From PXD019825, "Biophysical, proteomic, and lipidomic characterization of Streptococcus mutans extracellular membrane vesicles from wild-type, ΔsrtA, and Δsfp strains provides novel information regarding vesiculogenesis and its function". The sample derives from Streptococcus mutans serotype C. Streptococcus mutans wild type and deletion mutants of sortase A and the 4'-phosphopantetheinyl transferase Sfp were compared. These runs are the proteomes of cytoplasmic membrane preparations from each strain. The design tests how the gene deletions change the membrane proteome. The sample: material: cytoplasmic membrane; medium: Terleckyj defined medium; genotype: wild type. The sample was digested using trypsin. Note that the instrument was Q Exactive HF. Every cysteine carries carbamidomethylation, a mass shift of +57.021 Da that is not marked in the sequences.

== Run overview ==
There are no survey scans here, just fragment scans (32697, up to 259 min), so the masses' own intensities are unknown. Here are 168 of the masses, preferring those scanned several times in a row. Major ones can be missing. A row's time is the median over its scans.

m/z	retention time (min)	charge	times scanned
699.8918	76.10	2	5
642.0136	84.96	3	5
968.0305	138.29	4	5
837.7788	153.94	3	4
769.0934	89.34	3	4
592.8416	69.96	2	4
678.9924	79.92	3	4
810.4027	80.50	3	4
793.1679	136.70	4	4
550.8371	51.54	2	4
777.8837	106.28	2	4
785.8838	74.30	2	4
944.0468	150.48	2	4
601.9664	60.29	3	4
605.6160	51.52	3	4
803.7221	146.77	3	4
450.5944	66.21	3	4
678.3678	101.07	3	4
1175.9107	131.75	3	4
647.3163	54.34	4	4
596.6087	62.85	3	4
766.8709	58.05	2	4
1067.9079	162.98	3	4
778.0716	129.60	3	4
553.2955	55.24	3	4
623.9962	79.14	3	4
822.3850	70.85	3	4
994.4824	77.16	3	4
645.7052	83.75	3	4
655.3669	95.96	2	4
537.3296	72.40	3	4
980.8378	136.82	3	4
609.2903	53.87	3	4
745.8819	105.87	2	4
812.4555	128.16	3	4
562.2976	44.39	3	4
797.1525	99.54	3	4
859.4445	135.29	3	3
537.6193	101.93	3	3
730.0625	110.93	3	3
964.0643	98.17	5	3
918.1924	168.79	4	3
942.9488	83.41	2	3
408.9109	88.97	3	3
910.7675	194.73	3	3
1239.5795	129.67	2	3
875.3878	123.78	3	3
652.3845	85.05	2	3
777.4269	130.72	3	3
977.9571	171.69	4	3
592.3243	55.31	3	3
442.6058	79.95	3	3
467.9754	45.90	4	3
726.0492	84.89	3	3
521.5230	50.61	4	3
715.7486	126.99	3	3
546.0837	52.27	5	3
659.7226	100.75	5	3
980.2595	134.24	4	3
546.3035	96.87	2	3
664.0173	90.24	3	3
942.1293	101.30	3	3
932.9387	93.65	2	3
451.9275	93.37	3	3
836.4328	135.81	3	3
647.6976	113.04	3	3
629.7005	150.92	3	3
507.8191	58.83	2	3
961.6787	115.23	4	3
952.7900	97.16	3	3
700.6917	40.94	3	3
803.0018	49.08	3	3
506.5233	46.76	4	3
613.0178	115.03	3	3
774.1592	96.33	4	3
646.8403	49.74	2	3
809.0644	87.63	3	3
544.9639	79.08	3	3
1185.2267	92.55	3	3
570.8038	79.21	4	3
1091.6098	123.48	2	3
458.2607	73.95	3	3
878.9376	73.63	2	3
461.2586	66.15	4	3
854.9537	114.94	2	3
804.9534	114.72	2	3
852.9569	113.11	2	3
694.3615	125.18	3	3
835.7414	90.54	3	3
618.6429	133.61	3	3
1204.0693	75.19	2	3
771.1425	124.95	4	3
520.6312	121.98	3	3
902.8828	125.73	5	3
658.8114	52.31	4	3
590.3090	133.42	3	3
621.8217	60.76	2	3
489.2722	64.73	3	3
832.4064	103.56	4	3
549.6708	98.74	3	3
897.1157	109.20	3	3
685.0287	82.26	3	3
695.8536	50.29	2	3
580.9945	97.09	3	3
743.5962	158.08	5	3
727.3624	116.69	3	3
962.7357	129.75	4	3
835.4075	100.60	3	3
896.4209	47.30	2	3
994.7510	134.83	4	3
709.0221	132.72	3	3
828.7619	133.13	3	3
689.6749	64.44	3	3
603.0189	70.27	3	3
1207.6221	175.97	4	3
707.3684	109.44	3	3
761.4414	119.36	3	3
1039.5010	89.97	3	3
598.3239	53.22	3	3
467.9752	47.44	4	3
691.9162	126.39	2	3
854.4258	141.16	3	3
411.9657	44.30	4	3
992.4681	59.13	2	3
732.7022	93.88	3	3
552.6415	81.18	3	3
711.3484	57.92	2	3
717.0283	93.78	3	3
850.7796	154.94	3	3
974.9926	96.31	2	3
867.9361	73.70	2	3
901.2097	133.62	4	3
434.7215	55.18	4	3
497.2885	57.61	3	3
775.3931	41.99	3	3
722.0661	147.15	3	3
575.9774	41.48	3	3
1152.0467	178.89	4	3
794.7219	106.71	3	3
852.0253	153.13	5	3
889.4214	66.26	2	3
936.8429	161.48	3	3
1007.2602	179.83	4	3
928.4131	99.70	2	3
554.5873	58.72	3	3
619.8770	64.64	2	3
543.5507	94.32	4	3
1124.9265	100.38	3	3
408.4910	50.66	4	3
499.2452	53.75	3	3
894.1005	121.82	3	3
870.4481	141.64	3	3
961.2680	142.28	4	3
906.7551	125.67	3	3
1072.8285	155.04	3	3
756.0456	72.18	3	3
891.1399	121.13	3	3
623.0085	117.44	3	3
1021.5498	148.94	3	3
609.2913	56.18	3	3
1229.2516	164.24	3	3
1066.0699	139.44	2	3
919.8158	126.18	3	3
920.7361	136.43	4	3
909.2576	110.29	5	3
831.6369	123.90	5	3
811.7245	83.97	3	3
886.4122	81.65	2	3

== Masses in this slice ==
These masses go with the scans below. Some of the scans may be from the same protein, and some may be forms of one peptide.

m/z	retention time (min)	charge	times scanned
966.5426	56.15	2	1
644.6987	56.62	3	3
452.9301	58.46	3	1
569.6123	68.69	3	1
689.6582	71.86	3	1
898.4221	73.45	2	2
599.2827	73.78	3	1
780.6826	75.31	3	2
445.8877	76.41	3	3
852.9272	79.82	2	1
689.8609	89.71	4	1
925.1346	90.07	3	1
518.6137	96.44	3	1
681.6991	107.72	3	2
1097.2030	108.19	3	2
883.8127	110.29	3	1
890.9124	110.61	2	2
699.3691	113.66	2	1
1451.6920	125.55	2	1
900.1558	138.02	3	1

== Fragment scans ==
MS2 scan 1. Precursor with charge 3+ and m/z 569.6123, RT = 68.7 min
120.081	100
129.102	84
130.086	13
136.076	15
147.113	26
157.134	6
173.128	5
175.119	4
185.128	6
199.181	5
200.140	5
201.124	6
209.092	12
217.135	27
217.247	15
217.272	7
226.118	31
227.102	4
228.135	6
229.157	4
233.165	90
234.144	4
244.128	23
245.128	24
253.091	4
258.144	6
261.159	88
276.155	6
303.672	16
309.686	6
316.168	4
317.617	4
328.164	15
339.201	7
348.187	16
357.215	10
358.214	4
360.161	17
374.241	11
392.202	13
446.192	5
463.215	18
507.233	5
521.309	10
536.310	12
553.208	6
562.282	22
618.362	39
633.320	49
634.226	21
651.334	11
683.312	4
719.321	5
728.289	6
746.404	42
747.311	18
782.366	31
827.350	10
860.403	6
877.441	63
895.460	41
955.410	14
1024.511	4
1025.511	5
Annotated peaks: 147.11 y1, 261.16 y2, 374.24 y3, 521.31 y4, 618.36 y5, 309.69 y5^2, 634.23 b5, 317.62 b5^2, 747.31 b6, 860.40 b7, 129.10 y1-18, 130.09 y1-17, 244.13 y2-17, 357.22 y3-17, 683.31 b6-64, 719.32 a6, 358.21 int. PFL, 120.08 immonium F, 136.08 immonium Y
Likeliest peptide: M(+15.99)YAHDILNDPFLNK
Confidence: 99%
Could also be: none
Source protein: Malolactic enzyme (IGS65_008360, A0AAX1K1Q5)
Probable second peptide in the scan: LFMLAVDNSK, 2+, precursor 569.30. Ions: 234.14 y2, 348.19 y3, 392.20 b3, 463.22 y4, 562.28 y5, 633.32 y6, 746.40 y7, 877.44 y8, 1024.51 y9

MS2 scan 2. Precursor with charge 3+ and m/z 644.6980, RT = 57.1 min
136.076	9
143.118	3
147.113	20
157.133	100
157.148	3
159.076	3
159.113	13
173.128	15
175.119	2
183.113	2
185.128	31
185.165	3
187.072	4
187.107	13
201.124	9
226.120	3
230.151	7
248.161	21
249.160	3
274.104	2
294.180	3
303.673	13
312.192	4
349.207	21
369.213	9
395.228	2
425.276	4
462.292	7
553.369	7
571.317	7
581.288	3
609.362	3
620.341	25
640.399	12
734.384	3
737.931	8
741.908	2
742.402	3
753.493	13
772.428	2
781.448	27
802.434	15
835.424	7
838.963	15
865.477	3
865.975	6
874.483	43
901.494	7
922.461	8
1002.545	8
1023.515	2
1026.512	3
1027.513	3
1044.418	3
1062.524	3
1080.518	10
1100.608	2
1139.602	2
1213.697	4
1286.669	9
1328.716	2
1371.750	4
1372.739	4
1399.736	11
Annotated peaks: 147.11 y1, 248.16 y2, 395.23 y3, 620.34 y6, 734.38 y7, 835.42 y8, 922.46 y9, 1023.52 y10, 1080.52 y11, 802.43 y16^2, 201.12 b2, 640.40 b6, 753.49 b7, 230.15 y2-18, 1062.52 y11-18, 581.29 y12-18^2, 183.11 b2-18, 312.19 b3-17, 173.13 a2, 226.12 int. PGA, 425.28 int. PTIL
Likeliest peptide: TVKPTILVGTSTNPGAFTK
Confidence: 99%
Could also be: none
Source protein: Malolactic enzyme (IGS65_008360, A0AAX1K1Q5)

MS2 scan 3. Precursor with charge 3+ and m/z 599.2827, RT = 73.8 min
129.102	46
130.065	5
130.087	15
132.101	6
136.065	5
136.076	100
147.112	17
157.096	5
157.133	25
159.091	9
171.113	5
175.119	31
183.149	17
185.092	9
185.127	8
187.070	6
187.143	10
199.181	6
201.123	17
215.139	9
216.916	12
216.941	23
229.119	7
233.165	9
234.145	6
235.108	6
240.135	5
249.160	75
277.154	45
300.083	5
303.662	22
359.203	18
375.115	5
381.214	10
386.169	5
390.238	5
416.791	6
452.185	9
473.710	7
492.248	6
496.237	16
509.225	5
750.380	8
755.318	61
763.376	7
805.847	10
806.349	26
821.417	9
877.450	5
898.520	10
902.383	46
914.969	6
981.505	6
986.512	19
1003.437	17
Annotated peaks: 147.11 y1, 234.15 y2, 381.21 y3, 496.24 y4, 755.32 y7, 902.38 y8, 1003.44 y9, 277.15 b2, 390.24 b3, 129.10 y1-18, 130.09 y1-17, 249.16 a2, 201.12 int. IS, 235.11 int. FS, 375.12 int. GSDD, 136.08 immonium Y
Likeliest peptide: LYISSQTTFGSDDFSK
Confidence: 99%
Could also be: none
Source protein: DUF6287 domain-containing protein (A0A0H5ATQ9)

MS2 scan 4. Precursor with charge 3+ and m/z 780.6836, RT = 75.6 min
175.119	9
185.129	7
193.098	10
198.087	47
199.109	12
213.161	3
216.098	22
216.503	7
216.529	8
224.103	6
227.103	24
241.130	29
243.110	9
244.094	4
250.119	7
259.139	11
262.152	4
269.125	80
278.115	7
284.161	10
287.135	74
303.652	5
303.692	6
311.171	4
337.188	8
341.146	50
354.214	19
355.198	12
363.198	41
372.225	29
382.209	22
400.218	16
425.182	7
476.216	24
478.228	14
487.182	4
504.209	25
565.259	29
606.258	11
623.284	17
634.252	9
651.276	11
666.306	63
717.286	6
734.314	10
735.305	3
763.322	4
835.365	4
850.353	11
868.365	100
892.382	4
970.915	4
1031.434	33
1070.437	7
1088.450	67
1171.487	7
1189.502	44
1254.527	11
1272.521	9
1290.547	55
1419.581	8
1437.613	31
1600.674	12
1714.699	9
Annotated peaks: 175.12 y1, 262.15 y2, 363.20 y3, 478.23 y4, 565.26 y5, 666.31 y6, 868.37 y8, 1031.43 y9, 1088.45 y10, 1189.50 y11, 1290.55 y12, 1437.61 y13, 1600.67 y14, 970.92 y17^2, 216.10 b3, 287.14 b4, 400.22 b5, 763.32 y7-18, 850.35 y8-18, 1070.44 y10-18, 1171.49 y11-18, 198.09 b3-18, 269.13 b4-18, 382.21 b5-18, 259.14 a4, 372.23 a5, 185.13 int. AI, 199.11 int. PE-28, 227.10 int. PE, 244.09 int. EN, 250.12 int. NY-28, 278.12 int. NY, 341.15 int. PEN, 425.18 int. NYF, 504.21 int. PENY, 651.28 int. PENYF
Likeliest peptide: GGTAIPENYFTTGYSDTSDTSR
Confidence: 99%
Could also be: none
Source protein: DUF6287 domain-containing protein (A0A0H5ATQ9)

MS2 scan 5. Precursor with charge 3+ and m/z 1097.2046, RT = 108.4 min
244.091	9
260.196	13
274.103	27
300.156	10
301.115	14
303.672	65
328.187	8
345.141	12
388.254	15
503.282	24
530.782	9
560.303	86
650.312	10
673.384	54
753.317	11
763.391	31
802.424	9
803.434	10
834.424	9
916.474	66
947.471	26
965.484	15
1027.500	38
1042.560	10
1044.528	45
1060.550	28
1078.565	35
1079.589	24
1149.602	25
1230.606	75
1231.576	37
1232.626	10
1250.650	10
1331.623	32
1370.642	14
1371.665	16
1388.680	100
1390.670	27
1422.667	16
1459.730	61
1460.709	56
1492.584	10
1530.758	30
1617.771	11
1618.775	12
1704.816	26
Annotated peaks: 260.20 y2, 388.25 y3, 503.28 y4, 560.30 y5, 673.38 y6, 802.42 y7, 916.47 y8, 1044.53 y9, 1230.61 y10, 1388.68 y12, 1459.73 y13, 1530.76 y14, 1617.77 y15, 1704.82 y16, 650.31 b6, 763.39 b7, 965.48 b9, 1078.57 b10, 1149.60 b11, 1250.65 b12, 328.19 y6-18^2, 1027.50 y9-17, 1371.67 y12-17, 947.47 b9-18, 1060.55 b10-18, 530.78 b10-18^2, 244.09 int. NE, 274.10 int. TGD, 300.16 int. ELG, 301.12 int. GDQ, 345.14 int. ATGD, 1618.78 y15 iso1
Likeliest peptide: ATSKFDLTTIATGDYSSAAGTWQNELGDQLK
Confidence: 99%
Could also be: none
Source protein: DUF6287 domain-containing protein (A0A0H5ATQ9)

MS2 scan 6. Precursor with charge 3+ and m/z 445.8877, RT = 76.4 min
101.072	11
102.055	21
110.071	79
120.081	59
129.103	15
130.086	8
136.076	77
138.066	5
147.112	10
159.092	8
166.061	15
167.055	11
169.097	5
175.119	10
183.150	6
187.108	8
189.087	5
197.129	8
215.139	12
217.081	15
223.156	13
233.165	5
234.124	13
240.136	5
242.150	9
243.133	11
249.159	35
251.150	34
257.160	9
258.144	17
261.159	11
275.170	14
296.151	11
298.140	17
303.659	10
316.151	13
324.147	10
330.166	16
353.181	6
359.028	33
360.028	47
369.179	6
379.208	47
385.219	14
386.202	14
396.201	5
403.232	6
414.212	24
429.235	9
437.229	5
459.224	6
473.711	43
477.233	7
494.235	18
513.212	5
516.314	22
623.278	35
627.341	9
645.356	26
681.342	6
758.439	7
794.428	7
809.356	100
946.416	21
Annotated peaks: 175.12 y1, 379.21 y3, 494.24 y4, 623.28 y5, 809.36 y6, 946.42 y7, 473.71 y7^2, 249.16 a2, 223.16 int. LH-28, 251.15 int. LH, 296.15 int. HW-28, 324.15 int. HW, 414.21 int. YLH, 437.23 int. LHW, 102.06 immonium E, 110.07 immonium H, 120.08 immonium F, 136.08 immonium Y, 159.09 immonium W
Likeliest peptide: LYLHWEDFGR
Confidence: 99%
Could also be: none
Source protein: Malolactic enzyme (IGS65_008360, A0AAX1K1Q5)
Probable second peptide in the scan: VSELFLELQQK, 3+, precursor 445.25. Ions: 147.11 y1, 187.11 b2, 275.17 y2, 316.15 b3, 403.23 y3, 429.24 b4, 516.31 y4, 645.36 y5, 758.44 y6

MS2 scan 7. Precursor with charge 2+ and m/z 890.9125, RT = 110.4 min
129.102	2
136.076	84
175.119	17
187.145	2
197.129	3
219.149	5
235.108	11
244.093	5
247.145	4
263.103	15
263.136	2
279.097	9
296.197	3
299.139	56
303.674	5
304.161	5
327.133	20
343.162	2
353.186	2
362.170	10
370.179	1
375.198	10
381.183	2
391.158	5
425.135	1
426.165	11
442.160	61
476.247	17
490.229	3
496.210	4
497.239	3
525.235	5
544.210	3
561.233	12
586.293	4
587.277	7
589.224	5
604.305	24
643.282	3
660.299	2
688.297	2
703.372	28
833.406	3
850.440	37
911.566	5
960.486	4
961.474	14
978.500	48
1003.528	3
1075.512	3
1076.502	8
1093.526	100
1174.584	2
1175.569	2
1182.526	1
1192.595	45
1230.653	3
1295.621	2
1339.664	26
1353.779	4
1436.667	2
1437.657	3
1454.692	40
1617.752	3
Annotated peaks: 175.12 y1, 304.16 y2, 375.20 y3, 476.25 y4, 604.31 y5, 703.37 y6, 850.44 y7, 978.50 y8, 1093.53 y9, 1192.60 y10, 1339.66 y11, 1454.69 y12, 1617.75 y13, 327.13 b2, 442.16 b3, 589.22 b4, 688.30 b5, 586.29 y5-18, 587.28 y5-17, 960.49 y8-18, 961.47 y8-17, 1075.51 y9-18, 1076.50 y9-17, 1174.58 y10-18, 1175.57 y10-17, 1436.67 y12-18, 1437.66 y12-17, 299.14 a2, 561.23 a4, 660.30 a5, 219.15 int. FV-28, 235.11 int. DF-28, 244.09 int. DQ, 247.15 int. FV, 263.10 int. DF, 279.10 int. YD, 343.16 int. VDQ, 362.17 int. DFV, 391.16 int. DQF, 426.17 int. YDF, 490.23 int. FVDQ, 525.24 int. YDFV, 136.08 immonium Y
Likeliest peptide: YYDFVDQFVQTAER
Confidence: 99%
Could also be: none
Source protein: Malolactic enzyme (IGS65_008360, A0AAX1K1Q5)

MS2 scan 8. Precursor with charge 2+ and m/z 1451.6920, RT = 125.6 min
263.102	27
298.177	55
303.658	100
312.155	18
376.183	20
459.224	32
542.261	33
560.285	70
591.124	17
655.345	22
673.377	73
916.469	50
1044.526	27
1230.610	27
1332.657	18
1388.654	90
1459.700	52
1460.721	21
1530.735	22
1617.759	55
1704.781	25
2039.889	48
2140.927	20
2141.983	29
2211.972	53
Relative to scan 5, the neutral mass is about 387.22 Da lighter. Recurring here: scan 5's y8, y9, y10, y12, y13, y14, y15 and y16.
Annotated peaks: 673.38 y6, 916.47 y8, 1044.53 y9, 1230.61 y10, 1388.65 y12, 1459.70 y13, 1530.74 y14, 1617.76 y15, 1704.78 y16, 2039.89 y19, 2140.93 y20, 2211.97 y21, 263.10 b2, 376.18 b3, 459.22 b4-18
Likeliest peptide: FDLTTIATGDYSSAAGTWQNELGDQLK
Confidence: 90%
Could also be: none
Source protein: DUF6287 domain-containing protein (A0A0H5ATQ9)

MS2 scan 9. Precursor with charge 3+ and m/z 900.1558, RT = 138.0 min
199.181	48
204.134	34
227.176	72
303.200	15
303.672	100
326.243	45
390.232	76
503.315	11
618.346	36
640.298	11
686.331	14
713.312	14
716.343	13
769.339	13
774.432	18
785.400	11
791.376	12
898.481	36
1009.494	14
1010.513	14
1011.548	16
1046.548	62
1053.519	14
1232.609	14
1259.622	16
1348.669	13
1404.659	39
Annotated peaks: 204.13 y2, 303.20 y3, 390.23 y4, 503.32 y5, 618.35 y6, 774.43 y8, 1046.55 y11, 1232.61 y12, 1404.66 y14, 227.18 b2, 326.24 b3, 898.48 b9, 1011.55 b10, 199.18 a2
Likeliest peptide: LIVVTDAEGILGIGDWGTNGVDISVGK
Confidence: 90%
Could also be: none
Source protein: Malolactic enzyme (IGS65_008360, A0AAX1K1Q5)

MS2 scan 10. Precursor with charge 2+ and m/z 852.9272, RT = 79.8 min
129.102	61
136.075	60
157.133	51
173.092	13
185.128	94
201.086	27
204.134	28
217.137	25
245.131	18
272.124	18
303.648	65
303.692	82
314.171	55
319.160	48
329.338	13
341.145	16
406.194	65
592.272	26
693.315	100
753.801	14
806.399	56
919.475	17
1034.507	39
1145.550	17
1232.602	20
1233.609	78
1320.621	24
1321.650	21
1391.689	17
Annotated peaks: 204.13 y2, 319.16 y3, 406.19 y4, 592.27 y5, 693.32 y6, 806.40 y7, 919.48 y8, 1034.51 y9, 1233.61 y11, 1320.62 y12, 1391.69 y13, 185.13 b2, 314.17 b3, 129.10 y1-18, 1145.55 y10-17, 157.13 a2, 173.09 int. AE-28, 201.09 int. AE, 272.12 int. AEA
Likeliest peptide: LAEASAQDLITWSDGK
Confidence: 99%
Could also be: none
Source protein: Malolactic enzyme (IGS65_008360, A0AAX1K1Q5)

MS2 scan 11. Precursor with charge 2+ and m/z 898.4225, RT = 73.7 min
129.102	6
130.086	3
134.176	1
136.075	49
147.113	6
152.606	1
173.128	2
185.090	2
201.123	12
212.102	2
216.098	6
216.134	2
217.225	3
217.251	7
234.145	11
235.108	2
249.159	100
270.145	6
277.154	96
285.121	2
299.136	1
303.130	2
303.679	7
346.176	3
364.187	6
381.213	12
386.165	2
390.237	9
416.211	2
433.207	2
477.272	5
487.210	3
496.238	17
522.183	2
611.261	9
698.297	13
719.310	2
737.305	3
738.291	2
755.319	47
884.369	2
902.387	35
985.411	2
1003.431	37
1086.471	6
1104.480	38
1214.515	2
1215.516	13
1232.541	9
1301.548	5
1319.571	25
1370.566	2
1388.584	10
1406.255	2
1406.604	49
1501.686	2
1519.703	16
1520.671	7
Same neutral mass as scan 3, at another charge and at about the same time. The peaks in common include scan 3's b3, y1, y2, y3, y4, y7, y8 and y9.
Annotated peaks: 147.11 y1, 234.15 y2, 381.21 y3, 496.24 y4, 611.26 y5, 698.30 y6, 755.32 y7, 902.39 y8, 1003.43 y9, 1104.48 y10, 1232.54 y11, 1319.57 y12, 1406.60 y13, 277.15 b2, 390.24 b3, 477.27 b4, 129.10 y1-18, 130.09 y1-17, 216.13 y2-18, 364.19 y3-17, 737.31 y7-18, 738.29 y7-17, 884.37 y8-18, 1086.47 y10-18, 1215.52 y11-17, 1388.58 y13-18, 1501.69 y14-18, 249.16 a2, 173.13 int. IS-28, 201.12 int. IS, 216.10 int. SQ, 235.11 int. FS, 285.12 int. SSQ-18, 303.13 int. SSQ, 416.21 int. ISSQ, 136.08 immonium Y
Likeliest peptide: LYISSQTTFGSDDFSK
Confidence: 99%
Could also be: none
Source protein: DUF6287 domain-containing protein (A0A0H5ATQ9)

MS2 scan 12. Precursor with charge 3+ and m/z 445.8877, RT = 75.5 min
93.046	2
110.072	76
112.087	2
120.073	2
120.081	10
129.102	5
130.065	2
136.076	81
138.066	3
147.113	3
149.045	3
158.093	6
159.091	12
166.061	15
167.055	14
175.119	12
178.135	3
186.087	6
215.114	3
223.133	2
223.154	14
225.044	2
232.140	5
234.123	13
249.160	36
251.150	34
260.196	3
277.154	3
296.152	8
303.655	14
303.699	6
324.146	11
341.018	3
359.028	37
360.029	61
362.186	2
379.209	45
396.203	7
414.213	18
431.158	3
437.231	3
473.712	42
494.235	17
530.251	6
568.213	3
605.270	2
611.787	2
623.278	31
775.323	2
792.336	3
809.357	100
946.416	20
Same precursor as scan 6. Shared peaks include that scan's y1, y3, y4, y5, y6, y7 and y7^2.
Annotated peaks: 175.12 y1, 232.14 y2, 379.21 y3, 494.24 y4, 623.28 y5, 809.36 y6, 946.42 y7, 473.71 y7^2, 530.25 y8^2, 611.79 y9^2, 277.15 b2, 158.09 y1-17, 215.11 y2-17, 362.19 y3-17, 605.27 y5-18, 792.34 y6-17, 249.16 a2, 223.15 int. LH-28, 251.15 int. LH, 296.15 int. HW-28, 324.15 int. HW, 414.21 int. YLH, 431.16 int. WED, 437.23 int. LHW, 568.21 int. HWED, 110.07 immonium H, 112.09 immonium R-17, 120.08 immonium F, 136.08 immonium Y, 159.09 immonium W
Likeliest peptide: LYLHWEDFGR
Confidence: 99%
Could also be: none
Source protein: Malolactic enzyme (IGS65_008360, A0AAX1K1Q5)

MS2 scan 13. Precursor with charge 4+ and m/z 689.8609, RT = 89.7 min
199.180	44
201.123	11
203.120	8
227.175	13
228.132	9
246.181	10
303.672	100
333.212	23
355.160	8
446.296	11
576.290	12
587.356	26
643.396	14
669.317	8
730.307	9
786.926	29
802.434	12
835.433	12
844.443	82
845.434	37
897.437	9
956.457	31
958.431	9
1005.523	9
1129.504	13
Annotated peaks: 246.18 y2, 333.21 y3, 446.30 y4, 643.40 y12^2, 786.93 y15^2, 844.44 y16^2, 227.18 b2, 956.46 b8, 835.43 y16-18^2, 199.18 a2, 201.12 int. IS, 228.13 int. NL
Likeliest peptide: ILKENEDNLN(+0.98)GDDVREGLTAIISVK
Confidence: 90%
Could also be: none
Source protein: DNA gyrase subunit B (gyrB, A0AAX1K3A2)

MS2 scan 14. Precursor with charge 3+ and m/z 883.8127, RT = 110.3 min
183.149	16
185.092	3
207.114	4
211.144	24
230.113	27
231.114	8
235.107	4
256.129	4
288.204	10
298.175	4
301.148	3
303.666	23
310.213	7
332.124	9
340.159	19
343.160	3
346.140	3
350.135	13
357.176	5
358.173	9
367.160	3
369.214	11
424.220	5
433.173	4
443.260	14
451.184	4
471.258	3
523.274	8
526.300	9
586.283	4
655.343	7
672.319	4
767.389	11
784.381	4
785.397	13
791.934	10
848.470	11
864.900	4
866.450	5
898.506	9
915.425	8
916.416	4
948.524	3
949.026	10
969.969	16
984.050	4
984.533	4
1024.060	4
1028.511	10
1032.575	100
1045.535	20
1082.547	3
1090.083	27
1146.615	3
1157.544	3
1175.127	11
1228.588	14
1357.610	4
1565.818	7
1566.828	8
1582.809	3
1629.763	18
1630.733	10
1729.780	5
Annotated peaks: 288.20 y2, 1045.54 y9, 523.27 y9^2, 791.93 y14^2, 848.47 y15^2, 948.52 y17^2, 984.05 y18^2, 1032.58 y19^2, 1090.08 y20^2, 1146.62 y21^2, 1175.13 y22^2, 230.11 b3, 301.15 b4, 358.17 b5, 471.26 b6, 586.28 b7, 1028.51 y9-17, 1565.82 y14-17, 1024.06 y19-17^2, 340.16 b5-18, 443.26 a6, 183.15 int. LP-28, 211.14 int. LP, 310.21 int. VLP, 357.18 int. AGID, 369.21 int. PATV, 1566.83 y14-17 iso1
Likeliest peptide: TGAAGIDPATVLPLVIDAGTNREELR
Confidence: 90%
Could also be: none
Source protein: Malolactic enzyme (IGS65_008360, A0AAX1K1Q5)

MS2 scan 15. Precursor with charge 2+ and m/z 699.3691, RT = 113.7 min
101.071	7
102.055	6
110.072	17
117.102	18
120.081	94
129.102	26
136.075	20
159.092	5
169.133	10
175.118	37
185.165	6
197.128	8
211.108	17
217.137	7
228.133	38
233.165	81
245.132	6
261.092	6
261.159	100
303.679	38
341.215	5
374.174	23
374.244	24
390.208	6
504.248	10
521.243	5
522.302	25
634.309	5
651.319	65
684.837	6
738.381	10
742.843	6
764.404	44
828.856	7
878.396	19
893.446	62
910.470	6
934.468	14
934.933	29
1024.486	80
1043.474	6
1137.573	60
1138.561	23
Annotated peaks: 175.12 y1, 390.21 y3, 504.25 y4, 651.32 y5, 764.40 y6, 893.45 y7, 1024.49 y8, 1137.57 y9, 261.16 b2, 374.24 b3, 634.31 y10-17^2, 233.17 a2, 217.14 int. LM-28, 245.13 int. LM, 261.09 int. ME, 374.17 int. LME, 521.24 int. FLME, 102.06 immonium E, 120.08 immonium F
Likeliest peptide: LFLMEIFNTNR
Confidence: 99%
Could also be: none
Source protein: Malolactic enzyme (IGS65_008360, A0AAX1K1Q5)

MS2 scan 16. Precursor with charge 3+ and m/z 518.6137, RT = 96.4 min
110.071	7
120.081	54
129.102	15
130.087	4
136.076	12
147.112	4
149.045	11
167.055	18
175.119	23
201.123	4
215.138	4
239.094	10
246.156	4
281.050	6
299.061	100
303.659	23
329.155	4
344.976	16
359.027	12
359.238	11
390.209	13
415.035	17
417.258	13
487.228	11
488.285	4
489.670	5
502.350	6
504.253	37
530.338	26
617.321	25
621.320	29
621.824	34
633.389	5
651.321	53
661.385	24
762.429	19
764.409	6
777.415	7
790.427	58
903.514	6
Relative to scan 15, the neutral mass is about 156.10 Da heavier. Recurring here: that scan's y1, y3, y4, y5 and y6. Shifted by that mass: scan 15's b2 to 417.26 (b3 here), b3 to 530.34 (b4 here).
Annotated peaks: 175.12 y1, 390.21 y3, 504.25 y4, 651.32 y5, 764.41 y6, 417.26 b3, 530.34 b4, 661.39 b5, 790.43 b6, 903.51 b7, 487.23 y4-17, 502.35 a4, 633.39 a5, 762.43 a6, 777.42 precursor^2, 120.08 immonium F
Likeliest peptide: RLFLMEIFNTNR
Confidence: 99%
Could also be: none
Source protein: Malolactic enzyme (IGS65_008360, A0AAX1K1Q5)

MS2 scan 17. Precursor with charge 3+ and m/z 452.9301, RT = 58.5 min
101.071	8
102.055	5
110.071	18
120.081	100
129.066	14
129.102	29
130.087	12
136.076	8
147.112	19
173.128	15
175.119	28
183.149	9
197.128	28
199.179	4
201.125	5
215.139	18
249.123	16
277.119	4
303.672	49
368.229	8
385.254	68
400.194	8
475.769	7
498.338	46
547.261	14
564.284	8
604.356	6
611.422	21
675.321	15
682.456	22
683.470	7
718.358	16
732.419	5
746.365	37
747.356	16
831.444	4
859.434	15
Annotated peaks: 175.12 y1, 385.25 y3, 498.34 y4, 611.42 y5, 682.46 y6, 400.19 b3, 547.26 b4, 675.32 b5, 746.37 b6, 859.43 b7, 368.23 y3-17, 718.36 a6, 831.44 a7, 249.12 int. EF-28, 277.12 int. EF, 101.07 immonium Q, 102.06 immonium E, 120.08 immonium F
Likeliest peptide: NREFQAILPIR
Confidence: 99%
Could also be: none
Source protein: DNA gyrase subunit B (gyrB, A0AAX1K3A2)

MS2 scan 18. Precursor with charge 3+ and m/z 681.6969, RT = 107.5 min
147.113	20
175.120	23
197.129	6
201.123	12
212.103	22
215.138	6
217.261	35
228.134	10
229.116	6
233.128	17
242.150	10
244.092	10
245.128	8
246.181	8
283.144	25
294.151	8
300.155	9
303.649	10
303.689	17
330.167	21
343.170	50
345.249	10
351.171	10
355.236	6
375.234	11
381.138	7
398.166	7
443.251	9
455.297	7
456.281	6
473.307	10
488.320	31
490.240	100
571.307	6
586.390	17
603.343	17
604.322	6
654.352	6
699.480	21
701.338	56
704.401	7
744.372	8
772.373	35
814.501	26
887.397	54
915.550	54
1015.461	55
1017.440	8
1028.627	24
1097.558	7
Annotated peaks: 147.11 y1, 246.18 y2, 345.25 y3, 473.31 y4, 586.39 y5, 699.48 y6, 814.50 y7, 915.55 y8, 1028.63 y9, 343.17 b3, 490.24 b4, 294.15 b5^2, 701.34 b6, 351.17 b6^2, 772.37 b7, 887.40 b8, 1015.46 b9, 455.30 y4-18, 456.28 y4-17, 197.13 int. LT-18, 201.12 int. DL-28, 212.10 int. PN, 215.14 int. LT, 228.13 int. QV, 229.12 int. DL, 242.15 int. QL, 244.09 int. DQ, 245.13 int. FP, 330.17 int. LTD, 355.24 int. LLQ, 398.17 int. PNAD, 443.25 int. LTDL
Likeliest peptide: RADFPNADQLTDLLQVVK
Confidence: 90%
Could also be: none
Source protein: Malolactic enzyme (IGS65_008360, A0AAX1K1Q5)

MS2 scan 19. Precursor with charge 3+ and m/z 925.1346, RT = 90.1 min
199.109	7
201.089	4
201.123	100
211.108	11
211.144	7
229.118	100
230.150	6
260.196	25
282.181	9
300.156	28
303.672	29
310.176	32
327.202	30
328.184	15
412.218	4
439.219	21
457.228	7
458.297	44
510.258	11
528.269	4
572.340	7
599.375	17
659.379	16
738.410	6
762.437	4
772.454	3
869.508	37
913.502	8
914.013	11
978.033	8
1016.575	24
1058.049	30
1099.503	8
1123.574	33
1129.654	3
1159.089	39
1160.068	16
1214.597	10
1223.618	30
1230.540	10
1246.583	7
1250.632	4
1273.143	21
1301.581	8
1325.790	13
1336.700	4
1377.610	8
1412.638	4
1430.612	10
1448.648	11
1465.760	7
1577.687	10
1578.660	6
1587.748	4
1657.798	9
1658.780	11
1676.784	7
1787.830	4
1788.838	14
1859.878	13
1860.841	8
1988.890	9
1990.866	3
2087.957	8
Annotated peaks: 260.20 y2, 458.30 y4, 572.34 y5, 659.38 y6, 772.45 y7, 869.51 y8, 1016.58 y9, 1129.65 y10, 1325.79 y12, 913.50 y16^2, 978.03 y17^2, 1058.05 y18^2, 1123.57 y19^2, 1159.09 y20^2, 1223.62 y21^2, 1273.14 y22^2, 229.12 b2, 328.18 b3, 457.23 b4, 528.27 b5, 1214.60 y21-18^2, 211.11 b2-18, 310.18 b3-18, 439.22 b4-18, 510.26 b5-18, 1430.61 b12-18, 201.12 a2, 199.11 int. PT, 201.09 int. EA, 211.14 int. PI, 230.15 int. TK, 300.16 int. VEA, 327.20 int. PTK, 412.22 int. PISN
Likeliest peptide: EVVEAMCENTERPVIFPISNPTKL
Confidence: 99%
Could also be: none
Source protein: Malolactic enzyme (IGS65_008360, A0AAX1K1Q5)

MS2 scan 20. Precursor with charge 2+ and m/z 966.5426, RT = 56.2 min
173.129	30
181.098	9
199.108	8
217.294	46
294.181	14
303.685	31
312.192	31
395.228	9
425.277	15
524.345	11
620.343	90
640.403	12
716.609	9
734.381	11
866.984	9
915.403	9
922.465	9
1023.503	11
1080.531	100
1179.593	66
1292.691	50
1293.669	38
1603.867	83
Same neutral mass as scan 2, in a different charge state. The peaks in common include that scan's b6, y3, y6, y7, y9, y10 and y11.
Annotated peaks: 395.23 y3, 620.34 y6, 734.38 y7, 922.47 y9, 1023.50 y10, 1080.53 y11, 1179.59 y12, 1292.69 y13, 1603.87 y16, 640.40 b6, 312.19 b3-17, 173.13 a2, 181.10 int. PT-18, 199.11 int. PT, 425.28 int. PTIL, 524.35 int. PTILV
Likeliest peptide: TVKPTILVGTSTNPGAFTK
Confidence: 99%
Could also be: none
Source protein: Malolactic enzyme (IGS65_008360, A0AAX1K1Q5)

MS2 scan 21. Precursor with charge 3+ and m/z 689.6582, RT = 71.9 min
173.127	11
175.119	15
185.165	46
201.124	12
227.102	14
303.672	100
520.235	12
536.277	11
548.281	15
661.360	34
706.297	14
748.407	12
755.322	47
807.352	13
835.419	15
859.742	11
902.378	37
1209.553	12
Compared with scan 11, the neutral mass is about 271.12 Da heavier. The peaks in common include that scan's y7 and y8. Shifted by that mass: scan 11's b2 to 548.28 (b4 here), b3 to 661.36 (b5 here), b4 to 748.41 (b6 here).
Annotated peaks: 755.32 y7, 902.38 y8, 548.28 b4, 661.36 b5, 748.41 b6, 835.42 b7
Likeliest peptide: DRLYISSQTTFGSDDFSK
Confidence: 90%
Could also be: none
Source protein: DUF6287 domain-containing protein (A0A0H5ATQ9)

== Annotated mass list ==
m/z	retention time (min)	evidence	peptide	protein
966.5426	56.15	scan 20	TVKPTILVGTSTNPGAFTK	Malolactic enzyme (A0AAX1K1Q5)
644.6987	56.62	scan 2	TVKPTILVGTSTNPGAFTK	Malolactic enzyme (A0AAX1K1Q5)
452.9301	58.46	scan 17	NREFQAILPIR	gyrB
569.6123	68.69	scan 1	M(+15.99)YAHDILNDPFLNK	Malolactic enzyme (A0AAX1K1Q5)
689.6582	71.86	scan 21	DRLYISSQTTFGSDDFSK	DUF6287 domain-containing protein (A0A0H5ATQ9)
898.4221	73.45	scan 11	LYISSQTTFGSDDFSK	DUF6287 domain-containing protein (A0A0H5ATQ9)
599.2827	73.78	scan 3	LYISSQTTFGSDDFSK	DUF6287 domain-containing protein (A0A0H5ATQ9)
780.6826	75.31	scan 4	GGTAIPENYFTTGYSDTSDTSR	DUF6287 domain-containing protein (A0A0H5ATQ9)
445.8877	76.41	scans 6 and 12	LYLHWEDFGR	Malolactic enzyme (A0AAX1K1Q5)
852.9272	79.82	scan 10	LAEASAQDLITWSDGK	Malolactic enzyme (A0AAX1K1Q5)
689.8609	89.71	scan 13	ILKENEDNLN(+0.98)GDDVREGLTAIISVK	gyrB
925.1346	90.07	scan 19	EVVEAMCENTERPVIFPISNPTKL	Malolactic enzyme (A0AAX1K1Q5)
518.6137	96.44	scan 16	RLFLMEIFNTNR	Malolactic enzyme (A0AAX1K1Q5)
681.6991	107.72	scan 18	RADFPNADQLTDLLQVVK	Malolactic enzyme (A0AAX1K1Q5)
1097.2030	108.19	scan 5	ATSKFDLTTIATGDYSSAAGTWQNELGDQLK	DUF6287 domain-containing protein (A0A0H5ATQ9)
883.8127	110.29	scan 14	TGAAGIDPATVLPLVIDAGTNREELR	Malolactic enzyme (A0AAX1K1Q5)
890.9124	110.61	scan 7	YYDFVDQFVQTAER	Malolactic enzyme (A0AAX1K1Q5)
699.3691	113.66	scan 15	LFLMEIFNTNR	Malolactic enzyme (A0AAX1K1Q5)
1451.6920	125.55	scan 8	FDLTTIATGDYSSAAGTWQNELGDQLK	DUF6287 domain-containing protein (A0A0H5ATQ9)
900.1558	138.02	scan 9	LIVVTDAEGILGIGDWGTNGVDISVGK	Malolactic enzyme (A0AAX1K1Q5)

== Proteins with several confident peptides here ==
- Scans 1, 2, 6, 7, 9, 10, 12, 14, 15, 16, 18, 19 and 20: 11 peptides of Malolactic enzyme (IGS65_008360, A0AAX1K1Q5). These scans cover residues 1-14, 60-71, 137-163, 168-193, 211-224, 229-238 and 347-422 of its 540 residues.
- Scans 3, 4, 5, 8, 11 and 21: 5 peptides of DUF6287 domain-containing protein (A0A0H5ATQ9). These scans cover residues 75-105 and 155-194 of its 202 residues.
- Scans 13 and 17: 2 peptides of DNA gyrase subunit B (gyrB, A0AAX1K3A2). These scans cover residues 313-337 and 448-458 of its 650 residues.